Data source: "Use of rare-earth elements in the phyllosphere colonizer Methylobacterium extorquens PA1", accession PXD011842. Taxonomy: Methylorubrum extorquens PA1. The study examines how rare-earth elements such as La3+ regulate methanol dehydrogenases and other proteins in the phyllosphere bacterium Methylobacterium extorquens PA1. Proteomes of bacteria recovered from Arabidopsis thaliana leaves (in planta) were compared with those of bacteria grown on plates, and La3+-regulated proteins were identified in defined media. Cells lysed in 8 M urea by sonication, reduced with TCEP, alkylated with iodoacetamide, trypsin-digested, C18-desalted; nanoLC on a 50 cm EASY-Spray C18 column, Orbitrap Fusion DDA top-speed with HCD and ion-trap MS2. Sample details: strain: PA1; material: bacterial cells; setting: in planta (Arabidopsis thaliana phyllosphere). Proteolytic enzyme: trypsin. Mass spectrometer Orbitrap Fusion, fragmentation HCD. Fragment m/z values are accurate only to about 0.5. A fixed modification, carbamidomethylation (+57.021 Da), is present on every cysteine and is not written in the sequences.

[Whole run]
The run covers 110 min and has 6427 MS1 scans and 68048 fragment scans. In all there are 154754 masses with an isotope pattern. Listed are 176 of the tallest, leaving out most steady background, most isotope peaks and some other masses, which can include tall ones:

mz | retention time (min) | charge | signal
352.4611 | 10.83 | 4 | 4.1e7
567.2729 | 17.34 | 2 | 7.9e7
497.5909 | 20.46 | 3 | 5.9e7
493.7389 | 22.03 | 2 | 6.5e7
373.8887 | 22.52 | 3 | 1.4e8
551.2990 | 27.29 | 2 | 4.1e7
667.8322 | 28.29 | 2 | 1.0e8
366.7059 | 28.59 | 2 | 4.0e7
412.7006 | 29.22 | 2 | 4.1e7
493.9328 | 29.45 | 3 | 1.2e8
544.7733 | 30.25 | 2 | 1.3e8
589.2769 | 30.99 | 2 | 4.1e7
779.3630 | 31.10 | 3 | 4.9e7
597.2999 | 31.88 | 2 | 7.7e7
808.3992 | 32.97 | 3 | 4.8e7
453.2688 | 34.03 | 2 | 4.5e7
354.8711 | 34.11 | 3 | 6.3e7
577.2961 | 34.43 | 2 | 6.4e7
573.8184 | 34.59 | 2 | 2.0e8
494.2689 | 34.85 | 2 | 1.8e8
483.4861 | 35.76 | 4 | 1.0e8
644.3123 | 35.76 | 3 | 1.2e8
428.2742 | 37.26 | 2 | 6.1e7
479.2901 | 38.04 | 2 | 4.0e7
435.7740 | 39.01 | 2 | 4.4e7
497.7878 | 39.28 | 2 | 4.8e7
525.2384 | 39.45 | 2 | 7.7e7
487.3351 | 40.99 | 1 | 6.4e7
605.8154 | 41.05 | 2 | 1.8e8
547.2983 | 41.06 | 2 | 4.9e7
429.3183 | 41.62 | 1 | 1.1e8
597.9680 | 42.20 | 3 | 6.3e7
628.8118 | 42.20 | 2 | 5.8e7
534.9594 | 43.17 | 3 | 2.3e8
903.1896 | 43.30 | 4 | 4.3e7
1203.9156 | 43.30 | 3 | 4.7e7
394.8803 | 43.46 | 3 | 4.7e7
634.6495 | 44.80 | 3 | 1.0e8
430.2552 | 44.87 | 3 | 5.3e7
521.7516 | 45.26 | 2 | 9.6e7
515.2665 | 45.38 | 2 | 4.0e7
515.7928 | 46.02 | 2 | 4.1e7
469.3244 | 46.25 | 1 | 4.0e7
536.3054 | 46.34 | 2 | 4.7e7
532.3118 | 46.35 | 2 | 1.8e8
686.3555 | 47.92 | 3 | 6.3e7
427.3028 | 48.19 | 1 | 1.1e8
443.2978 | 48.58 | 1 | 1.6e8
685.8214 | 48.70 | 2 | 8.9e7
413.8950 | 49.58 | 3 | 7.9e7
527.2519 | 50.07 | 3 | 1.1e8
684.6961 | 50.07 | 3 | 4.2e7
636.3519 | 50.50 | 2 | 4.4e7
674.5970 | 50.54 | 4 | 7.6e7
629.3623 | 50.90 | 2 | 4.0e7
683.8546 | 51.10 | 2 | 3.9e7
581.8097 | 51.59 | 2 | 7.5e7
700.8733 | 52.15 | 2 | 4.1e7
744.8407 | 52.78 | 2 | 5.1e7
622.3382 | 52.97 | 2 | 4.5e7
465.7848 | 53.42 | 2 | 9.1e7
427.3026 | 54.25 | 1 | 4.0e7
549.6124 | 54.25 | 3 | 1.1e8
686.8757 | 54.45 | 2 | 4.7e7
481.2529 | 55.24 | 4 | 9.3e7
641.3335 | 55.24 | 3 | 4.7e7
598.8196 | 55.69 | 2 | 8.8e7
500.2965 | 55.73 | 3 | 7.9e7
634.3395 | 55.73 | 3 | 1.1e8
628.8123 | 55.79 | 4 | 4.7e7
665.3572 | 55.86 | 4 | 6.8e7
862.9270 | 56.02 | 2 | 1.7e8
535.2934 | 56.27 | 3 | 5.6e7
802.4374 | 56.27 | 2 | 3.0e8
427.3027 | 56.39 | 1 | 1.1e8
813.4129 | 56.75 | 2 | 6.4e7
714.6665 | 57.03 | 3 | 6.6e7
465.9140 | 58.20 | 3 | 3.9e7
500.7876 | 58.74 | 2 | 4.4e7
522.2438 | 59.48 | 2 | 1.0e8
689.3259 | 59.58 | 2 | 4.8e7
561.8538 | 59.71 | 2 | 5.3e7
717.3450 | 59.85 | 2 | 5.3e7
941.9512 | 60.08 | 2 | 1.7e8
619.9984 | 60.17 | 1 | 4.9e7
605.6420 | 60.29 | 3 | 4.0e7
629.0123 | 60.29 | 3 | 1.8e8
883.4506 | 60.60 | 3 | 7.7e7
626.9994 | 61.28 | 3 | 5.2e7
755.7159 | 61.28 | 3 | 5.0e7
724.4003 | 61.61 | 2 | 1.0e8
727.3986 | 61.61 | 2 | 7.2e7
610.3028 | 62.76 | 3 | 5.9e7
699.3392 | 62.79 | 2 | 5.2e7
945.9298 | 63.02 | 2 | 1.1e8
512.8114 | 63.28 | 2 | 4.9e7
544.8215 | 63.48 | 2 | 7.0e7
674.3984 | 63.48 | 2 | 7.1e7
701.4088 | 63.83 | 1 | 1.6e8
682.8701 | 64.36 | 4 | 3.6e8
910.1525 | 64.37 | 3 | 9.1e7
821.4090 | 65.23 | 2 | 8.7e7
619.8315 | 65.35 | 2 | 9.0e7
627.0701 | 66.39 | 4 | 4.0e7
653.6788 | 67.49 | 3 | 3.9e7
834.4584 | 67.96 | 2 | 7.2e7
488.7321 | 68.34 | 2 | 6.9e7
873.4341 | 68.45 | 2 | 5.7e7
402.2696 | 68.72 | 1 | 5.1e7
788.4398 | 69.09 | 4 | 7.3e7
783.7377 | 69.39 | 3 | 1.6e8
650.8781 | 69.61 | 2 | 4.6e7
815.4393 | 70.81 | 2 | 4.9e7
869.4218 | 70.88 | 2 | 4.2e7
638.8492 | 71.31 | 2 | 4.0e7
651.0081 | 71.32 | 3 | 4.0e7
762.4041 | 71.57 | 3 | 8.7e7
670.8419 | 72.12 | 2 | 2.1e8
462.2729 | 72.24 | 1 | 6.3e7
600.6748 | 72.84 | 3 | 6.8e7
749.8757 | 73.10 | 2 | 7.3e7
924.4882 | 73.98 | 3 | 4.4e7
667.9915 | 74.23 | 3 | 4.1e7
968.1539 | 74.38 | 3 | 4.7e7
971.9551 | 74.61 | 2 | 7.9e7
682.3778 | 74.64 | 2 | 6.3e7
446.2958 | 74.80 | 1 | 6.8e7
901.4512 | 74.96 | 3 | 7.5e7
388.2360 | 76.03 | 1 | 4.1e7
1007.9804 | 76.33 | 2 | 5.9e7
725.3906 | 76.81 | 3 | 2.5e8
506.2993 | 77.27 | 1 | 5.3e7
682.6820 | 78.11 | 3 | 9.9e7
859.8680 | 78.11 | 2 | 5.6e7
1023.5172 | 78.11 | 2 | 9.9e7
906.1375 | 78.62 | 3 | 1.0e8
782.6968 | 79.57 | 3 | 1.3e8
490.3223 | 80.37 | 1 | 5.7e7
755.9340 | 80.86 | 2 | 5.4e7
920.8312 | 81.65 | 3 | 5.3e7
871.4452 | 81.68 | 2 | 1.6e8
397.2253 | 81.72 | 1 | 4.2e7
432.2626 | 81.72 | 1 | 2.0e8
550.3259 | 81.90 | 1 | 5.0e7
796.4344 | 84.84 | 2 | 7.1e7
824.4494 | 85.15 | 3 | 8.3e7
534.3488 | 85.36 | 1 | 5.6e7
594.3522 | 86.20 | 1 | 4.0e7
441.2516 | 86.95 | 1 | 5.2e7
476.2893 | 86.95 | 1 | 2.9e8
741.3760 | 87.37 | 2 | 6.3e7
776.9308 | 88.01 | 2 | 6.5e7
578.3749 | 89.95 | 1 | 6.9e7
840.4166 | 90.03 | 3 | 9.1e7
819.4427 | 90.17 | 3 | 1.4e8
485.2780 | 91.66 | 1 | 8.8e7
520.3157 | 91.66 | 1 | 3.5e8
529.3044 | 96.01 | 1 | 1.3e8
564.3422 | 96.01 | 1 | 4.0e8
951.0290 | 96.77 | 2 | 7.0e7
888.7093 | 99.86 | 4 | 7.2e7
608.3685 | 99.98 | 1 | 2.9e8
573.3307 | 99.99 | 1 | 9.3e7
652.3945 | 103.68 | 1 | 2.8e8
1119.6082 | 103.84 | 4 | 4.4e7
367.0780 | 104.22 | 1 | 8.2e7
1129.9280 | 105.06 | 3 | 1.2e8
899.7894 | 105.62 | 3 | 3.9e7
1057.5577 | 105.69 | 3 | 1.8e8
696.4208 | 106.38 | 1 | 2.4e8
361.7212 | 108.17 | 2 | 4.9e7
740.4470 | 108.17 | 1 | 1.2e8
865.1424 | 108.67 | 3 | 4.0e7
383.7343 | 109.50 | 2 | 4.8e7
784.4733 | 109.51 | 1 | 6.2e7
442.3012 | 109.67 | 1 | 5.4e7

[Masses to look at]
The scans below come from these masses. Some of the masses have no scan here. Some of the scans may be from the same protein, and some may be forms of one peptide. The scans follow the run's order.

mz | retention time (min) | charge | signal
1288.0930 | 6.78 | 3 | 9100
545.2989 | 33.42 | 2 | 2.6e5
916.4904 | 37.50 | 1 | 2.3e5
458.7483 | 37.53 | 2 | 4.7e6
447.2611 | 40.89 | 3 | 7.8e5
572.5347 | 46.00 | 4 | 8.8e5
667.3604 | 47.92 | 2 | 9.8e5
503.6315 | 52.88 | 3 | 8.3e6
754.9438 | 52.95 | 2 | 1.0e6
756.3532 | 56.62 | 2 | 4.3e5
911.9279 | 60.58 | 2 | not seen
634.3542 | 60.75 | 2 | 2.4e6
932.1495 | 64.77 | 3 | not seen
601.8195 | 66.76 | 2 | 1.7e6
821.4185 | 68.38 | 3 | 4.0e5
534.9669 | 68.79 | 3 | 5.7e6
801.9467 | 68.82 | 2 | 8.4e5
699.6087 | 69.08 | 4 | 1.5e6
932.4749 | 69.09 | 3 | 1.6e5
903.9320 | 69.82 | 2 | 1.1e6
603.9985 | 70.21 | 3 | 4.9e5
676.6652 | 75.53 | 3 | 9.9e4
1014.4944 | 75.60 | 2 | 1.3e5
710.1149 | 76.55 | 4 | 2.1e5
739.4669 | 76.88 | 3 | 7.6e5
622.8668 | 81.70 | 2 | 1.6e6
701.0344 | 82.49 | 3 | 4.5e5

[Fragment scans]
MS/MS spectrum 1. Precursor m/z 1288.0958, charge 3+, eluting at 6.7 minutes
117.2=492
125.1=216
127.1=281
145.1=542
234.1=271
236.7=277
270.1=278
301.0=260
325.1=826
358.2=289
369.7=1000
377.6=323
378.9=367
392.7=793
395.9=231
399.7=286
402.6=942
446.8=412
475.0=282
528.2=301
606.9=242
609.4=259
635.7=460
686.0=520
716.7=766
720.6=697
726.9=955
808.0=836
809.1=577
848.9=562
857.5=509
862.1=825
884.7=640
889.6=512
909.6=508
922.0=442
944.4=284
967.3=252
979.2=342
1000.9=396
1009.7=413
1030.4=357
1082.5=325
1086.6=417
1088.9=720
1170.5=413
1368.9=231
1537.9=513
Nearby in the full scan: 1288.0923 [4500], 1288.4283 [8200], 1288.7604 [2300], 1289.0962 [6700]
Ion assignments: no assignments
Peptide: unidentified

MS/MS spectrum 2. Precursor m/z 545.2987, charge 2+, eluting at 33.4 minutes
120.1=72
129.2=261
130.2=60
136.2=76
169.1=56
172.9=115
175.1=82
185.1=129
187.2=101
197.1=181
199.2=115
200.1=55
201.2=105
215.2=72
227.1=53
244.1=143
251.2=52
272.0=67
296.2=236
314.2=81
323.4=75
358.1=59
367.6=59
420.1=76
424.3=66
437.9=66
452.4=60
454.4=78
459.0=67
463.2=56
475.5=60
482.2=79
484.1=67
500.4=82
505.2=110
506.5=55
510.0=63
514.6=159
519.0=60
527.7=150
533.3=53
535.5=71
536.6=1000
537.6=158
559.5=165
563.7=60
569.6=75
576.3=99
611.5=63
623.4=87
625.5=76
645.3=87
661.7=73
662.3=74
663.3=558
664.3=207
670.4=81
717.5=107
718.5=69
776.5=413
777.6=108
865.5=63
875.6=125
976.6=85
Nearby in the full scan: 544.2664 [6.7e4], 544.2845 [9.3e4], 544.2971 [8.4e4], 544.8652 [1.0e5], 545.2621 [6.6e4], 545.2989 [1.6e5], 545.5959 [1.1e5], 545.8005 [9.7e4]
Ion assignments:
- 536.6: precursor-H2O²⁺
- 663.3: y6
- 776.5: y7
- 296.2: b3-H2O
- 664.3: y6 M+1
- 197.1: b2-H2O
- 875.6: y8
- 505.2: y4
- 777.6: y7 M+1
- 187.2: a2
- 576.3: y5
- 645.3: y6-H2O
- 976.6: y9
- 175.1: y1
- 314.2: b3
- 215.2: b2
Peptide: ITVISATNDR (secure, 99%)

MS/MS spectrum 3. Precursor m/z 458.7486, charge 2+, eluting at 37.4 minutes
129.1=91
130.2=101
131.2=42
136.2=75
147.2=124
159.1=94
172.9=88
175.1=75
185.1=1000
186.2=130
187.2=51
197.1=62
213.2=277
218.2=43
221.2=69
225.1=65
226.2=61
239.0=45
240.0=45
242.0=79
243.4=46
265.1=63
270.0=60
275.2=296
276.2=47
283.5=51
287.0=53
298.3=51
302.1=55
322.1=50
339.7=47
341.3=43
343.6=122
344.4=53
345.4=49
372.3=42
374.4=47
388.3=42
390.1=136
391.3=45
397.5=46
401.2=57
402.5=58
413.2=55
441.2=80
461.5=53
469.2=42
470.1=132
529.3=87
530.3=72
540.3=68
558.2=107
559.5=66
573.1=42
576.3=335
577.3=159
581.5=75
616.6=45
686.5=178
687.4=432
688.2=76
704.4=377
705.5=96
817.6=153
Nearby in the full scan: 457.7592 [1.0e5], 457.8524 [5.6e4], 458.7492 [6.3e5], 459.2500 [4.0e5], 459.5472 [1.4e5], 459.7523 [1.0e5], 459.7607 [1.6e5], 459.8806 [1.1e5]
Ion assignments:
- 185.1: a2
- 687.4: y6-NH3
- 704.4: y6
- 576.3: y5
- 275.2: y3
- 213.2: b2
- 686.5: y6-H2O
- 577.3: y5 M+1
- 817.6: y7
- 390.1: y4
- 147.2: y1
- 130.2: y1-NH3
- 705.5: y6 M+1
- 159.1: W immonium
- 129.1: y1-H2O
- 688.2: y6-NH3 M+1
- 391.3: y4 M+1
- 218.2: y2
- 341.3: b3
- 372.3: y4-H2O
Peptide: VLQWDGAK (secure, 99%)

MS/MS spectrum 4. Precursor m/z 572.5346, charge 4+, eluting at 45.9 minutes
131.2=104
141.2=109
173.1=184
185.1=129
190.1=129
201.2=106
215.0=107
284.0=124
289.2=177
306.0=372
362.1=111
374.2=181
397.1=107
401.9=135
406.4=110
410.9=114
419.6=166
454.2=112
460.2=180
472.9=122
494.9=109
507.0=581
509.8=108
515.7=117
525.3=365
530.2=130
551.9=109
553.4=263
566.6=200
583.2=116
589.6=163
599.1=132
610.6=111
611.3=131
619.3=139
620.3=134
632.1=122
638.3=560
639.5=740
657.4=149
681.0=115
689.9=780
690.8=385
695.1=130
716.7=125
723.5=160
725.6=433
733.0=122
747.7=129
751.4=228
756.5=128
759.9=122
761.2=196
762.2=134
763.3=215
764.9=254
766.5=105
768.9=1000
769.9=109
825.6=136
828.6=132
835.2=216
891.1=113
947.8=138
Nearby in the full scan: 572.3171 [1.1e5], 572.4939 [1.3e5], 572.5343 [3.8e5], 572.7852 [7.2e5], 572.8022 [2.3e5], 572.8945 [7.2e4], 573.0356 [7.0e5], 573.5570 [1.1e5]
Ion assignments:
- 768.9: y15²⁺
- 689.9: y13²⁺
- 639.5: y12²⁺
- 638.3: b7
- 725.6: y14²⁺
- 306.0: y2
- 525.3: b6
- 751.4: b8
- 835.2: b18²⁺
- 619.3: y5
- 825.6: y16²⁺
- 530.2: y4-H2O
- 454.2: b5
- 397.1: b4
Peptide: MGHAGAIISATGDSAAEKAEIMR (secure, 99%)

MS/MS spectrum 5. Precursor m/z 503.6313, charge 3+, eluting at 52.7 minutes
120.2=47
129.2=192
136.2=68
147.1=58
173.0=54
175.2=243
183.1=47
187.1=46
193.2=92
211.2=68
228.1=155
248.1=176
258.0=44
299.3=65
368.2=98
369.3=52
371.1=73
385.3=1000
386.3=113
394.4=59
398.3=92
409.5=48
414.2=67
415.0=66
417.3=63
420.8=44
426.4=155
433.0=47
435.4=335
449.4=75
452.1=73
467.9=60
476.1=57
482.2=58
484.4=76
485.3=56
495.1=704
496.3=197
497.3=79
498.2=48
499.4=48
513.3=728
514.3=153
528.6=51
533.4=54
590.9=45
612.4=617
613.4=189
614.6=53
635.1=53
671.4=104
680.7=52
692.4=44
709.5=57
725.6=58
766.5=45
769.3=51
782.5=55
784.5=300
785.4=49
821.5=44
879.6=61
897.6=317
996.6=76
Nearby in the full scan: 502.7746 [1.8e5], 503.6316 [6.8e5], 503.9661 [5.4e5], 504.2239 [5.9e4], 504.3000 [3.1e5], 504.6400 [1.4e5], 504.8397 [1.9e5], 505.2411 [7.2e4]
Ion assignments:
- 385.3: y3
- 513.3: y4 or y10²⁺
- 612.4: y5 or b6
- 897.6: y8 or b9
- 784.5: b8
- 175.2: y1
- 386.3: y3 M+1
- 368.2: y3-NH3
- 193.2: y3²⁺
- 996.6: b10
- 484.4: b4
- 725.6: y6
- 782.5: y7
- 785.4: b8 M+1
- 766.5: b8-H2O
Peptide: LKELGADGLVQPLR (secure, 99%)

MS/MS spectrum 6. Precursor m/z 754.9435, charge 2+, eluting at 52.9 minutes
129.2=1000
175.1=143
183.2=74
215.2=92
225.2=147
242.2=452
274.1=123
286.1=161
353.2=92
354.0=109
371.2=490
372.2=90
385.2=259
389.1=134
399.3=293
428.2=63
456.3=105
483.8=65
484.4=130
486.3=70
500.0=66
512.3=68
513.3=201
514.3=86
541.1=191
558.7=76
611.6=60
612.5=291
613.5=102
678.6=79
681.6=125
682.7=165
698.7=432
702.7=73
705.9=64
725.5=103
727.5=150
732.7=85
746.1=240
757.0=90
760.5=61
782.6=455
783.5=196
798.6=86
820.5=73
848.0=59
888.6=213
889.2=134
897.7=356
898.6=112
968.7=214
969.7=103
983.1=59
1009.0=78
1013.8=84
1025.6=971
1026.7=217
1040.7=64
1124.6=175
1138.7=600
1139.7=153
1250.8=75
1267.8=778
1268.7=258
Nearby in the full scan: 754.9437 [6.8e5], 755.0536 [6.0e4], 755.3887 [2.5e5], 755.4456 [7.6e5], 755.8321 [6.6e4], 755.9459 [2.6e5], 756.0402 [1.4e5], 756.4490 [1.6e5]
Same neutral mass as scan 5, at another charge and at about the same time. Shared peaks include scan 5's b4, y1, y3, y6 and y7.
Ion assignments:
- 1025.6: y10
- 1267.8: y12
- 1138.7: y11
- 371.2: b3
- 782.6: y7
- 242.2: b2
- 698.7: y13²⁺
- 897.7: y8
- 612.5: y5 or b6
- 385.2: y3
- 1268.7: y12 M+1
- 746.1: precursor-H2O²⁺
- 1026.7: y10 M+1
- 968.7: y9
- 783.5: y7 M+1
- 1124.6: b11
- 1139.7: y11 M+1
- 727.5: b7
- 225.2: b2-NH3
- 175.1: y1
- 484.4: b4
- 898.6: y8 M+1
- 456.3: a4
- 969.7: y9 M+1
- 725.5: y6
- 353.2: b3-H2O
- 372.2: b3 M+1
- 1250.8: y12-NH3
- 611.6: b12²⁺
Peptide: LKELGADGLVQPLR (secure, 99%)

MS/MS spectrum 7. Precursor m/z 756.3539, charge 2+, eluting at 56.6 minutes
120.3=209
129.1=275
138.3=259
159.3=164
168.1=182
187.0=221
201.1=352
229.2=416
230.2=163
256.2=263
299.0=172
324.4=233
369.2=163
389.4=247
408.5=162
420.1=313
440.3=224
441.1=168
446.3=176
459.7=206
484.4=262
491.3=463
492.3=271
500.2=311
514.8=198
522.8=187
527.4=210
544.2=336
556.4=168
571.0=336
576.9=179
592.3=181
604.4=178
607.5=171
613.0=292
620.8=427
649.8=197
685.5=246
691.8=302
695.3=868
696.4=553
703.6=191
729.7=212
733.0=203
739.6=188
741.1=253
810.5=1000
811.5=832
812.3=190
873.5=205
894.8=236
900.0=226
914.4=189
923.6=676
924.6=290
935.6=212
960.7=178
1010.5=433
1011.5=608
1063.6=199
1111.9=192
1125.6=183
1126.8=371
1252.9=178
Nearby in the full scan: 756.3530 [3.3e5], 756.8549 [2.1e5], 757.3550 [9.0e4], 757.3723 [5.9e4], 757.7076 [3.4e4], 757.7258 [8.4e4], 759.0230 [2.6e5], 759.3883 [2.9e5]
Ion assignments:
- 810.5: y8
- 695.3: y7
- 923.6: y9
- 491.3: y5
- 1010.5: y10
- 229.2: b2
- 201.1: a2
- 420.1: y4
- 924.6: y9 M+1
- 484.4: b5-H2O
- 120.3: F immonium
- 1125.6: y11
- 369.2: b4-H2O
Peptide: IDGTDSLDGFAASSR (secure, 99%)

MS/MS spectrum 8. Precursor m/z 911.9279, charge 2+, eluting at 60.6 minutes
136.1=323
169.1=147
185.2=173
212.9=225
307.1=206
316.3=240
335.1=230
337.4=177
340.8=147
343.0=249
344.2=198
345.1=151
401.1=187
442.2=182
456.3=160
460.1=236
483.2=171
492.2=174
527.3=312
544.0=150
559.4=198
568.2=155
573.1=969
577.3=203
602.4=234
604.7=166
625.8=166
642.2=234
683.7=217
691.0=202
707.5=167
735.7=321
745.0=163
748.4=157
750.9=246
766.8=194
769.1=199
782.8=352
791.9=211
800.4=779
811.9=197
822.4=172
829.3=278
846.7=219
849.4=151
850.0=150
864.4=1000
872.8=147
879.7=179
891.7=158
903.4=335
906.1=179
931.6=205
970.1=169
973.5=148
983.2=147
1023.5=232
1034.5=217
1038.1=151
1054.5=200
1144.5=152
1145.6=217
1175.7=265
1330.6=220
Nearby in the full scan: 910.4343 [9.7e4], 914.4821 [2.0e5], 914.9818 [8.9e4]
Ion assignments:
- 864.4: y7
- 573.1: b5
- 460.1: b4
- 212.9: b2
- 1034.5: y9
- 442.2: b4-H2O
- 185.2: a2
- 625.8: y11²⁺
- 568.2: y4
Peptide: LVCSITDGIPAQDMM(+15.99)R (uncertain, 50%) or LVCSITDGIPAQDM(+15.99)MR (uncertain, 45%)

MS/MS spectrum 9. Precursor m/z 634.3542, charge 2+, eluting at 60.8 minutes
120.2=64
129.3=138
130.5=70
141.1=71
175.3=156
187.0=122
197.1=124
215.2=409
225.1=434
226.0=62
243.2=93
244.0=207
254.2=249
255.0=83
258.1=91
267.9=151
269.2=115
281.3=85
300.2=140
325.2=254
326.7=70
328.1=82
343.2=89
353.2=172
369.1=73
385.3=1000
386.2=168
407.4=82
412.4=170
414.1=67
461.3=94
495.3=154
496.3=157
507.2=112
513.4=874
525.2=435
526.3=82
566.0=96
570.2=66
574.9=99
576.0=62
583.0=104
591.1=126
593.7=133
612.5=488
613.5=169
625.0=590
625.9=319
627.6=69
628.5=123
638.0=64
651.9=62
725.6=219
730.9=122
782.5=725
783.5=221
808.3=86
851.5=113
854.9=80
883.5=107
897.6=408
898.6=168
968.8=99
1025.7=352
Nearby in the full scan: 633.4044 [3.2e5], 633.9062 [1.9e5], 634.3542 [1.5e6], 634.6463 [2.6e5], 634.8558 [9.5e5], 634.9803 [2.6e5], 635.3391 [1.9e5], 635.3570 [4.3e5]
Relative to scan 5, this peptide measures about 241.18 Da lighter. The peaks in common include scan 5's y1, y3, y6 and y7. Moved by the same mass: that scan's b4 to 243.2 (b2 here).
Ion assignments:
- 385.3: y3
- 513.4: y4
- 782.5: y7
- 625.0: precursor-H2O²⁺
- 612.5: y5
- 525.2: b6-H2O
- 225.1: b2-H2O
- 215.2: a2
- 897.6: y8
- 1025.7: y10
- 783.5: y7 M+1
- 725.6: y6
- 613.5: y5 M+1
- 898.6: y8 M+1
- 386.2: y3 M+1
- 175.3: y1
- 495.3: y4-H2O
- 300.2: b3
- 883.5: b9
- 243.2: b2
- 343.2: a4
- 526.3: b6-H2O M+1
- 570.2: y11²⁺
Peptide: ELGADGLVQPLR (secure, 99%)

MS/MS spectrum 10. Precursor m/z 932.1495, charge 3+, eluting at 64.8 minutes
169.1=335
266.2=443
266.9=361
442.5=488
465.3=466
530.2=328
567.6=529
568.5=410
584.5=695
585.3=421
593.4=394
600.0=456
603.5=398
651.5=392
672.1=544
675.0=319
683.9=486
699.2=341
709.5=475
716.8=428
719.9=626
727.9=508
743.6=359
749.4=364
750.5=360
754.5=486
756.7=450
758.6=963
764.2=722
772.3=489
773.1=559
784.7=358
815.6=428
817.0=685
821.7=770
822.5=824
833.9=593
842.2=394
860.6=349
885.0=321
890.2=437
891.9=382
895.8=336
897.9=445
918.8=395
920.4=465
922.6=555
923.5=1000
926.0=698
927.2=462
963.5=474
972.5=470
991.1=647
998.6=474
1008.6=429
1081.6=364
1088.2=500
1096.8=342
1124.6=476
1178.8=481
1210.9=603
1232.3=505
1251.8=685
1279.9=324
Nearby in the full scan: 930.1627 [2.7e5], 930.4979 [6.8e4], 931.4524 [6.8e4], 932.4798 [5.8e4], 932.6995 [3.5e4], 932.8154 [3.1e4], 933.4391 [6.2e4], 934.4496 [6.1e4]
Ion assignments:
- 821.7: y21³⁺
- 1251.8: y11
- 1210.9: b21²⁺
- 833.9: y14²⁺
- 772.3: b13²⁺
- 963.5: y16²⁺
- 815.6: y7
- 603.5: y5
- 1081.6: y9
- 1096.8: b19²⁺
Peptide: FGKRPLNGEETQWGLEHLVLDEAR (probable, 90%)

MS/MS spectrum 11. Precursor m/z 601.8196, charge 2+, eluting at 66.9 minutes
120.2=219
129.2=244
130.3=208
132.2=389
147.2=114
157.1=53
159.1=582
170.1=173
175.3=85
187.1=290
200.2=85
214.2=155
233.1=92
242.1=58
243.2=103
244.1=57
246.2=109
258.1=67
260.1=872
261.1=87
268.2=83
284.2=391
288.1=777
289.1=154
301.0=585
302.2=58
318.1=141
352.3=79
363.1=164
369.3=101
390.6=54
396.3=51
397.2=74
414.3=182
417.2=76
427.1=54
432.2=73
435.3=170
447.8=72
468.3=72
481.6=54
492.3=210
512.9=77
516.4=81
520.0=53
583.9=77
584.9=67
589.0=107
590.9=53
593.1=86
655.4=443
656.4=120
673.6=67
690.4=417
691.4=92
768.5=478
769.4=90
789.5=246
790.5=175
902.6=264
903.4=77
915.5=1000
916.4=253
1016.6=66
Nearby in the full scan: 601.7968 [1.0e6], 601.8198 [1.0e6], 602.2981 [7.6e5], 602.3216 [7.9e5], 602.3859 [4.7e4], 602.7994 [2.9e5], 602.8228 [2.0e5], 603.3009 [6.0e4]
Ion assignments:
- 301.0: b2
- 690.4: y6
- 284.2: b2-NH3
- 902.6: y8
- 789.5: y7
- 129.2: y1-H2O
- 414.3: b3
- 147.2: y1
- 246.2: y2
- 691.4: y6 M+1
- 593.1: precursor-H2O²⁺
- 397.2: b3-NH3
- 432.2: y3
- 1016.6: y9
- 396.3: b3-H2O
Peptide: WNIVSNGWVK (secure, 99%)

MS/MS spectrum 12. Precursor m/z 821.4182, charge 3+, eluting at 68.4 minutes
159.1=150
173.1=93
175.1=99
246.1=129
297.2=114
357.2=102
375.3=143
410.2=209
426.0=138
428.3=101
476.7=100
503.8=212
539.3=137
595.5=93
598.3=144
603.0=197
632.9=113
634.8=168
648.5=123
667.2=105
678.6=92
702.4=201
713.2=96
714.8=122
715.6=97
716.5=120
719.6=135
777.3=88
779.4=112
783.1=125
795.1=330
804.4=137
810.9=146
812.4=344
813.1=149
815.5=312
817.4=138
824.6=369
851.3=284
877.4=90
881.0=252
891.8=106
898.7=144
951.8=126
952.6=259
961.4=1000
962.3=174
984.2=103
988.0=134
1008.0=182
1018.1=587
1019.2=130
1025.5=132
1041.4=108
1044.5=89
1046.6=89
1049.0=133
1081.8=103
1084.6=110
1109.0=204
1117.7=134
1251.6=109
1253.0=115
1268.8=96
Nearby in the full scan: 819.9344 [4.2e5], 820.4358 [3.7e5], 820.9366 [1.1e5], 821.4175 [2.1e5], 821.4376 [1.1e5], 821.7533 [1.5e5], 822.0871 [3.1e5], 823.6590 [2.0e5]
Ion assignments:
- 824.6: b14²⁺
- 815.5: y7
- 952.6: y8
- 881.0: b15²⁺
- 702.4: y6
- 634.8: b11²⁺
- 159.1: W immonium
- 898.7: y15²⁺
- 375.3: y3
- 719.6: y12²⁺
- 1025.5: b9
- 246.1: y2
- 779.4: b7-NH3
- 1251.6: y11 or b11-NH3
- 357.2: y3-H2O
- 175.1: y1
- 1268.8: b11
- 1044.5: b18²⁺
Peptide: RPLNGEETQWGLEHLVLDEAR (secure, 99%)

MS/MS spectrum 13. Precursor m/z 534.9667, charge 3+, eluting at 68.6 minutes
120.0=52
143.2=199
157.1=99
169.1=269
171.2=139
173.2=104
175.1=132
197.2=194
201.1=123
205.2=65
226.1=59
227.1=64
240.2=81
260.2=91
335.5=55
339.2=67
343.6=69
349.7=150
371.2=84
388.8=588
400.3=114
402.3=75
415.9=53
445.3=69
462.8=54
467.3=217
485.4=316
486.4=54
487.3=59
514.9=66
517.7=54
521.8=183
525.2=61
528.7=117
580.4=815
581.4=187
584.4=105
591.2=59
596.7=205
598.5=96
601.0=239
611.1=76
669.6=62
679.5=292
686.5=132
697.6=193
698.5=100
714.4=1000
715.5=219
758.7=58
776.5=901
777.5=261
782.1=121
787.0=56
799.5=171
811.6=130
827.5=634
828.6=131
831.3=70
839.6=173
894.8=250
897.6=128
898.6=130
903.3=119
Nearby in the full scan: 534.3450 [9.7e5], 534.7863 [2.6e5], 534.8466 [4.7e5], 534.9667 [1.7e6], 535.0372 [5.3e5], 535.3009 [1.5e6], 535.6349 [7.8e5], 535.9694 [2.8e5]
Ion assignments:
- 714.4: b6
- 776.5: y6
- 580.4: y4
- 827.5: b7
- 388.8: y6²⁺
- 679.5: y5
- 777.5: y6 M+1
- 715.5: b6 M+1
- 467.3: y3
- 581.4: y4 M+1
- 175.1: y1 or a2
- 828.6: b7 M+1
- 157.1: y1-H2O
- 445.3: y7²⁺
- 758.7: y12²⁺
- 462.8: b8²⁺
Peptide: SDRELLLPVIYER (secure, 99%)

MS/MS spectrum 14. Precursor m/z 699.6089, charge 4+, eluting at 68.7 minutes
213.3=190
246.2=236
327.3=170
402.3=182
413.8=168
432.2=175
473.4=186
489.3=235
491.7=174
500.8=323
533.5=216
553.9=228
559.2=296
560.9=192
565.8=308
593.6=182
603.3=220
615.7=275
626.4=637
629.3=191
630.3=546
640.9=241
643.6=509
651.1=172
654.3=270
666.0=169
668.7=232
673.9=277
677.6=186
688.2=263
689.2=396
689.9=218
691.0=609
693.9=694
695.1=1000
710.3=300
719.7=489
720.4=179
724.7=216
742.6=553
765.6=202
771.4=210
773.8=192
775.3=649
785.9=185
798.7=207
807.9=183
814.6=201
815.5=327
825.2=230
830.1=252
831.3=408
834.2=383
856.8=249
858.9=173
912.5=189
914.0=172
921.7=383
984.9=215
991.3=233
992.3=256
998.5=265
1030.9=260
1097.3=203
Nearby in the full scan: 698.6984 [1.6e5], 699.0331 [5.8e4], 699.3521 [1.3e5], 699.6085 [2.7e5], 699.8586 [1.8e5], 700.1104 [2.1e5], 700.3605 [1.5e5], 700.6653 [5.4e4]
Against scan 10, the neutral mass is about 0.98 Da heavier. The peaks in common include that scan's b19²⁺, y5, y7 and y14²⁺.
Ion assignments:
- 695.1: precursor-H2O⁴⁺
- 626.4: y11²⁺
- 719.7: y12²⁺
- 834.2: y14²⁺
- 815.5: y7
- 500.8: b9²⁺
- 565.8: b10²⁺
- 615.7: b11²⁺ or b16³⁺
- 246.2: y2
- 489.3: b4
- 991.3: b17²⁺ or y17²⁺
- 603.3: y5
- 1097.3: b19²⁺
- 814.6: b7
Peptide: FGKRPLN(+0.98)GEETQWGLEHLVLDEAR (probable, 85%)

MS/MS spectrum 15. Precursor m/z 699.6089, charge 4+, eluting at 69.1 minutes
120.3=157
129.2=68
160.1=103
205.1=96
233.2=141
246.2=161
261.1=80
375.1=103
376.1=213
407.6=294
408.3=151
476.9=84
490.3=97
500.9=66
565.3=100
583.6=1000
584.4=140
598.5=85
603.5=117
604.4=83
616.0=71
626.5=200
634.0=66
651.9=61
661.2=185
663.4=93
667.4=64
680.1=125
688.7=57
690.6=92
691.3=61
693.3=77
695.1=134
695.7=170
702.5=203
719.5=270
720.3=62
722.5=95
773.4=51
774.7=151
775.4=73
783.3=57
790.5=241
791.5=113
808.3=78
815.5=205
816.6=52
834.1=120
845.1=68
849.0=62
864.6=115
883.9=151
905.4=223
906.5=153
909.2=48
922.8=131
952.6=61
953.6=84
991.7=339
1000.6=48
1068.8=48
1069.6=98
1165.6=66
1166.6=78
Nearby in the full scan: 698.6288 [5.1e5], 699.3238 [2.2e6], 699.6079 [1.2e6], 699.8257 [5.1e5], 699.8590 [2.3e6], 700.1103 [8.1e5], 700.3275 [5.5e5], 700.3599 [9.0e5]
Same precursor as scan 14 and at about the same time. The peaks in common include that scan's b9²⁺, b10²⁺, y2, y5, y7, y11²⁺, y12²⁺ and y14²⁺.
Ion assignments:
- 991.7: y17²⁺
- 719.5: y12²⁺
- 815.5: y7
- 702.5: y6
- 626.5: y11²⁺
- 661.2: b17³⁺
- 246.2: y2
- 883.9: y23³⁺
- 774.7: y13-H2O²⁺
- 922.8: b16²⁺
- 680.1: b12²⁺
- 834.1: y14²⁺
- 603.5: y5
- 864.6: y22³⁺
- 375.1: y3
- 565.3: b10²⁺
- 490.3: y4
- 205.1: b2
- 476.9: y8²⁺
- 616.0: b11²⁺
- 500.9: b9²⁺
- 849.0: b15-H2O²⁺
- 952.6: y8
- 783.3: y13²⁺
- 816.6: y7 M+1
- 1000.6: b9
Peptide: FGKRPLN(+0.98)GEETQWGLEHLVLDEAR (probable, 95%)

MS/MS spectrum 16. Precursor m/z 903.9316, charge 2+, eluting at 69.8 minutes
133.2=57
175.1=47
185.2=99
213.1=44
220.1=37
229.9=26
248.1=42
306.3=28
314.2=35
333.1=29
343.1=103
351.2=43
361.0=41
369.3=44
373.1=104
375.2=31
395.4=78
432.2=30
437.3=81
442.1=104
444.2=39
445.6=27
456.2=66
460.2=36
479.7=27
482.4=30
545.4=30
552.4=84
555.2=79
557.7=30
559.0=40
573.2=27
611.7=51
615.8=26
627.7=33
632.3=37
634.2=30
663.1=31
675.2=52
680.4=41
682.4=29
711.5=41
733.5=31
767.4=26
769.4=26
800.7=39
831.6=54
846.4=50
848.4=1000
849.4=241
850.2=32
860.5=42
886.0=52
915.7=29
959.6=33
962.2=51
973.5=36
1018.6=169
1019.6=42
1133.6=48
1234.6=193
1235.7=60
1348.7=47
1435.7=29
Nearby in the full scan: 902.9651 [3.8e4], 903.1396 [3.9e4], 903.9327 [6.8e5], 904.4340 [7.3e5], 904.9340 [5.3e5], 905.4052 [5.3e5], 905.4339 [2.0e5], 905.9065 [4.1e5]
Ion assignments:
- 848.4: y7
- 849.4: y7 M+1
- 1234.6: y11
- 1018.6: y9
- 373.1: b3
- 442.1: b4-H2O
- 185.2: a2
- 552.4: y4
- 437.3: y3
- 555.2: b5-H2O
- 1235.7: y11 M+1
- 846.4: b8
- 1133.6: y10
- 175.1: y1
- 213.1: b2
- 1019.6: y9 M+1
- 680.4: y5
- 460.2: b4
- 959.6: b9
- 432.2: a4
- 545.4: a5
- 306.3: y2
- 573.2: b5
Peptide: LVCSITDGIPAQDMMR (secure, 99%)

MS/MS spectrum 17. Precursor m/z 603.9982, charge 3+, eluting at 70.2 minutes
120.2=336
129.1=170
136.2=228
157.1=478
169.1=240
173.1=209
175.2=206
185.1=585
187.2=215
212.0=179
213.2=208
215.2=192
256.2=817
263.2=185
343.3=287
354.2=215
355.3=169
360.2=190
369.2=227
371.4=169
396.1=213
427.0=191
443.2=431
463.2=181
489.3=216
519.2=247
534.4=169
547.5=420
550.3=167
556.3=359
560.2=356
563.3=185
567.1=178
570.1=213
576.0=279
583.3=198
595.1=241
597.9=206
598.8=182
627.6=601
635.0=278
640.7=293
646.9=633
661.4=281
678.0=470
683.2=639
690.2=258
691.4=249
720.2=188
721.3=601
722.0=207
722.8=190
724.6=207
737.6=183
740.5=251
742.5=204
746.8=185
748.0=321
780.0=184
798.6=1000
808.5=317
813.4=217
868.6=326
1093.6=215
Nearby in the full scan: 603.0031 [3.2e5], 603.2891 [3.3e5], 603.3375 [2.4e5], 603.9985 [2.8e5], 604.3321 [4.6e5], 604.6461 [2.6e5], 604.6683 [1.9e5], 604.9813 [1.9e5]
Ion assignments:
- 256.2: b3
- 721.3: y14²⁺
- 627.6: b14²⁺
- 185.1: b2
- 157.1: y1-H2O or a2
- 678.0: y13²⁺
- 443.2: y3
- 547.5: y10²⁺
- 556.3: y4
- 120.2: F immonium
- 868.6: y7
- 576.0: y11²⁺
- 740.5: y6
- 519.2: y15³⁺
- 369.2: b4
- 813.4: y16²⁺
- 1093.6: y10
- 175.2: y1
Peptide: IAALSFGGPAGQIAIMHR (secure, 99%)

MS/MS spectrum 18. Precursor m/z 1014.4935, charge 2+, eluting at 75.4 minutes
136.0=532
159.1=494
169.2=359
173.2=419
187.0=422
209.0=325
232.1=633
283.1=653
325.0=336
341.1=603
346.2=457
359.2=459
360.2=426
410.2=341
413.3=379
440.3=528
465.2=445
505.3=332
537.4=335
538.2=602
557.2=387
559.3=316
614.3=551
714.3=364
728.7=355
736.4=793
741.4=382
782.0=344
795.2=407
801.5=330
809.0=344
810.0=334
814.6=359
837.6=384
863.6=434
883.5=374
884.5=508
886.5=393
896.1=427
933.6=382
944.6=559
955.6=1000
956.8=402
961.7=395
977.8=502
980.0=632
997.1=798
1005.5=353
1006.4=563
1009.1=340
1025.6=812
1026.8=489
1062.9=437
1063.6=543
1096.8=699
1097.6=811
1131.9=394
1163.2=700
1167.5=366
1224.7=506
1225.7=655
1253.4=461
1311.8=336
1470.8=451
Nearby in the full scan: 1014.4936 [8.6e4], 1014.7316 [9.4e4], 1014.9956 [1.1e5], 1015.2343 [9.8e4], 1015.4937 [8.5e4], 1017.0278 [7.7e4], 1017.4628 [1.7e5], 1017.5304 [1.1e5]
Ion assignments:
- 1025.6: y10
- 736.4: y7
- 1096.8: y11
- 232.1: y2
- 341.1: b4-H2O
- 440.3: b5-H2O
- 1224.7: y13
- 159.1: a2
- 1026.8: y10 M+1
- 359.2: b4
- 187.0: b2
- 883.5: y8
- 1167.5: y12
- 169.2: b2-H2O
- 1005.5: precursor-H2O²⁺
- 1311.8: y14
- 537.4: y5
- 559.3: b6
Peptide: SVGDVTTGSGAAAAFAQSAFGR (secure, 99%)

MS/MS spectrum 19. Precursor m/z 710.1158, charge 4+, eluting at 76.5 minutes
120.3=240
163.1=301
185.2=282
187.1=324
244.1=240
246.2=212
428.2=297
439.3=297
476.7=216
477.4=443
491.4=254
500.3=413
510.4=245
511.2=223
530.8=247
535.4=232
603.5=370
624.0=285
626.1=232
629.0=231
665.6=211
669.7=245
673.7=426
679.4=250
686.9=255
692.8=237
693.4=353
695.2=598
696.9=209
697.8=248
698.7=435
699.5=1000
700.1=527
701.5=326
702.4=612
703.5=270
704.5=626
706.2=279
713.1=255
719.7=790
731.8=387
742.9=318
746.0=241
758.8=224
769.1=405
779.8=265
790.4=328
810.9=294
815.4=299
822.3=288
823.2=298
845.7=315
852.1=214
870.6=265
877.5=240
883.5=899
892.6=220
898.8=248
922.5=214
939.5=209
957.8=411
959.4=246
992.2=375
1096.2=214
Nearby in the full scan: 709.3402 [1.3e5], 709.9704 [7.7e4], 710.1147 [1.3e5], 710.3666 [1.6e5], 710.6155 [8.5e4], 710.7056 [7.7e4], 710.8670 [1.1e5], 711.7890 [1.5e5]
Ion assignments: no assignments
Peptide: unidentified

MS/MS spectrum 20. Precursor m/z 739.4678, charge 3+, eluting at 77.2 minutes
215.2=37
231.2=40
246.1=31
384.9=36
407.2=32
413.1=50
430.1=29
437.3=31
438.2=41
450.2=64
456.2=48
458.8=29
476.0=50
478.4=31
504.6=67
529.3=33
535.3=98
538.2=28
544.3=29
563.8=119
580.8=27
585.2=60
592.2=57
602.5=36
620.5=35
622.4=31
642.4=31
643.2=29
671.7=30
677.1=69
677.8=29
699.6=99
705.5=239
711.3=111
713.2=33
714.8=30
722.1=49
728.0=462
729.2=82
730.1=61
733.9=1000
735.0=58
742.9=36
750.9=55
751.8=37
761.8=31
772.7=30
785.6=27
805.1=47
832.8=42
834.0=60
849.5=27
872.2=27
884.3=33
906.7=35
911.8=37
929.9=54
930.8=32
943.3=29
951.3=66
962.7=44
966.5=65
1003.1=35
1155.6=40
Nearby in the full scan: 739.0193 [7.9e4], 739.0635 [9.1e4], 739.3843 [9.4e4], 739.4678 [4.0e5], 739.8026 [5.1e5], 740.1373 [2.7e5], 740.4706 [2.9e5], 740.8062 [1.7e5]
Ion assignments: no assignments
Peptide: none found

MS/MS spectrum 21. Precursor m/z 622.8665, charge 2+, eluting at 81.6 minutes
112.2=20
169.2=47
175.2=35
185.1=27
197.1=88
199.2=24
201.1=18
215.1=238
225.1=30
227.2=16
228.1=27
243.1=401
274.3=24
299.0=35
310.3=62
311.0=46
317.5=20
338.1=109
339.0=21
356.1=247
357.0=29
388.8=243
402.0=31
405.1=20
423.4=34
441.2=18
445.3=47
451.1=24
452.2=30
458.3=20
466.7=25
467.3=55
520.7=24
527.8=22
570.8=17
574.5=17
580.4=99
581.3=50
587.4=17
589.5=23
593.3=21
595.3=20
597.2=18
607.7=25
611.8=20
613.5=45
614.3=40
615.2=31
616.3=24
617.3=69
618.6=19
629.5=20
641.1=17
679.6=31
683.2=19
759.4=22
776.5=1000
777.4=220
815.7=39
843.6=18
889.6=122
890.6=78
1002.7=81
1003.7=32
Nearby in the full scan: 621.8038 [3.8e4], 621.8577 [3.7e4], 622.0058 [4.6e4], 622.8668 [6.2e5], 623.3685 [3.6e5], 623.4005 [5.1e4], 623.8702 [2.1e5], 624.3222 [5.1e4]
Relative to scan 13, the neutral mass is about 358.16 Da lighter. The peaks in common include that scan's y3, y4, y5, y6 and y6²⁺. Shifted by that mass: scan 13's b6 to 356.1 (b3 here).
Ion assignments:
- 776.5: y6
- 243.1: b2
- 356.1: b3
- 388.8: y6²⁺
- 215.1: a2
- 777.4: y6 M+1
- 889.6: y7
- 338.1: b3-H2O
- 580.4: y4
- 1002.7: y8
- 890.6: y7 M+1
- 467.3: y3
- 581.3: y4 M+1
- 175.2: y1
- 1003.7: y8 M+1
- 679.6: y5
- 225.1: b2-H2O
- 357.0: b3 M+1
- 759.4: y6-NH3
Peptide: ELLLPVIYER (secure, 99%)

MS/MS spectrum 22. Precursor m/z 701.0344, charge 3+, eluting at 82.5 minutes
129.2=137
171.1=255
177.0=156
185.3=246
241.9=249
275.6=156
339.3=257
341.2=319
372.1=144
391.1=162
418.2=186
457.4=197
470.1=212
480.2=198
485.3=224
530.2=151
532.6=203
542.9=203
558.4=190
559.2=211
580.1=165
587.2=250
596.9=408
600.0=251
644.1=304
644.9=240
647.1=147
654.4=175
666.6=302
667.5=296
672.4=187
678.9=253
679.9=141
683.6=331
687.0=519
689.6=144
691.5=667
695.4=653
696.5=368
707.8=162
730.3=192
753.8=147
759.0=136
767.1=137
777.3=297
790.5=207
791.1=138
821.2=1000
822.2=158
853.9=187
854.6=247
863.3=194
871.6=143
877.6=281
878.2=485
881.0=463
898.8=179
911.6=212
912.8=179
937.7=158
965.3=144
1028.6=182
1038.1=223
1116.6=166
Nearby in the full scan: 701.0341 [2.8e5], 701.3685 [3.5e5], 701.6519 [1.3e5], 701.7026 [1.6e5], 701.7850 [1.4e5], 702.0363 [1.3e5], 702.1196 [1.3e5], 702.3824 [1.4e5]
Ion assignments:
- 691.5: y6
- 695.4: precursor-H2O³⁺
- 881.0: y15²⁺
- 341.2: b3
- 666.6: y11²⁺
- 600.0: b10²⁺
- 185.3: a2
- 790.5: y7
- 542.9: b9²⁺
- 730.3: y13²⁺
- 129.2: y1-H2O
Peptide: VLQWDGAKWNIVSN(+0.98)GWVK (uncertain, 40%)

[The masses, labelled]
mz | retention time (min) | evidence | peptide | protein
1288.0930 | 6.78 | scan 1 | unknown | -
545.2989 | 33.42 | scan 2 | ITVISATNDR | Alpha/beta hydrolase (Q8RPA1)
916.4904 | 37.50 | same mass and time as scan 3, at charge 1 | VLQWDGAK | ABC transporter permease (A0A1S1P1R1)
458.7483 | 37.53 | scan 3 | VLQWDGAK | ABC transporter permease (A0A1S1P1R1)
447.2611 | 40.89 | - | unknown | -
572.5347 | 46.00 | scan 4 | MGHAGAIISATGDSAAEKAEIMR | mtkB
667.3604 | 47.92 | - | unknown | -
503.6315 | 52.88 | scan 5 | LKELGADGLVQPLR | ABC transporter permease (A0A1S1P1R1)
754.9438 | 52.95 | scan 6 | LKELGADGLVQPLR | ABC transporter permease (A0A1S1P1R1)
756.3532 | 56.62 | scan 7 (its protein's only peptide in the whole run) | IDGTDSLDGFAASSR | Patatin-like phospholipase family protein (A0AAX3WJT7) (rests on one peptide)
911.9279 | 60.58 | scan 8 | LVCSITDGIPAQDMM(+15.99)R (site uncertain) | mtkB
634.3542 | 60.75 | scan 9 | ELGADGLVQPLR | ABC transporter permease (A0A1S1P1R1)
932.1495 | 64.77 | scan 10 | FGKRPLNGEETQWGLEHLVLDEAR | ABC transporter permease (A0A1S1P1R1)
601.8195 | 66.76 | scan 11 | WNIVSNGWVK | ABC transporter permease (A0A1S1P1R1)
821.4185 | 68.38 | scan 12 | RPLNGEETQWGLEHLVLDEAR | ABC transporter permease (A0A1S1P1R1)
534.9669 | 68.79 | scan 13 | SDRELLLPVIYER | ABC transporter permease (A0A1S1P1R1)
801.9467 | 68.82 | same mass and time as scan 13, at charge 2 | SDRELLLPVIYER | ABC transporter permease (A0A1S1P1R1)
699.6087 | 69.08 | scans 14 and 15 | FGKRPLN(+0.98)GEETQWGLEHLVLDEAR | ABC transporter permease (A0A1S1P1R1)
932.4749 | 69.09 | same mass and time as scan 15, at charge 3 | FGKRPLN(+0.98)GEETQWGLEHLVLDEAR | ABC transporter permease (A0A1S1P1R1)
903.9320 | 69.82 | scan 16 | LVCSITDGIPAQDMMR | mtkB
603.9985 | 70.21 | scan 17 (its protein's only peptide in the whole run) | IAALSFGGPAGQIAIMHR | chrA (rests on one peptide)
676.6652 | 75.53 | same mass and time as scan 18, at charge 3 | SVGDVTTGSGAAAAFAQSAFGR | Alpha/beta hydrolase (Q8RPA1)
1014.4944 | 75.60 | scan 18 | SVGDVTTGSGAAAAFAQSAFGR | Alpha/beta hydrolase (Q8RPA1)
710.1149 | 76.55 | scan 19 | unknown | -
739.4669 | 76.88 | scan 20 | unknown | -
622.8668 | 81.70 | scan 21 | ELLLPVIYER | ABC transporter permease (A0A1S1P1R1)
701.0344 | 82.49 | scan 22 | VLQWDGAKWNIVSN(+0.98)GWVK (only a guess) | ABC transporter permease (A0A1S1P1R1), if the peptide is right

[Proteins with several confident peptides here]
- Scans 2 and 18: 2 peptides of Alpha/beta hydrolase (KEC54_01245, Q8RPA1, Methylorubrum extorquens). These scans cover residues 110-131 and 268-277 of its 344 residues.
- Scans 3, 5, 6, 9, 10, 11, 12, 13, 14, 15 and 21: 8 peptides of ABC transporter permease (BK022_09145, A0A1S1P1R1, Methylorubrum extorquens). These scans cover residues 353-390 and 404-434 of its 457 residues. Scan 22 may belong here too.
- Scans 4, 8 and 16: 2 peptides of Succinate--CoA ligase [ADP-forming] subunit alpha (mtkB, A0A1S1P988, Methylorubrum extorquens). These scans cover residues 92-107 and 249-271 of its 296 residues.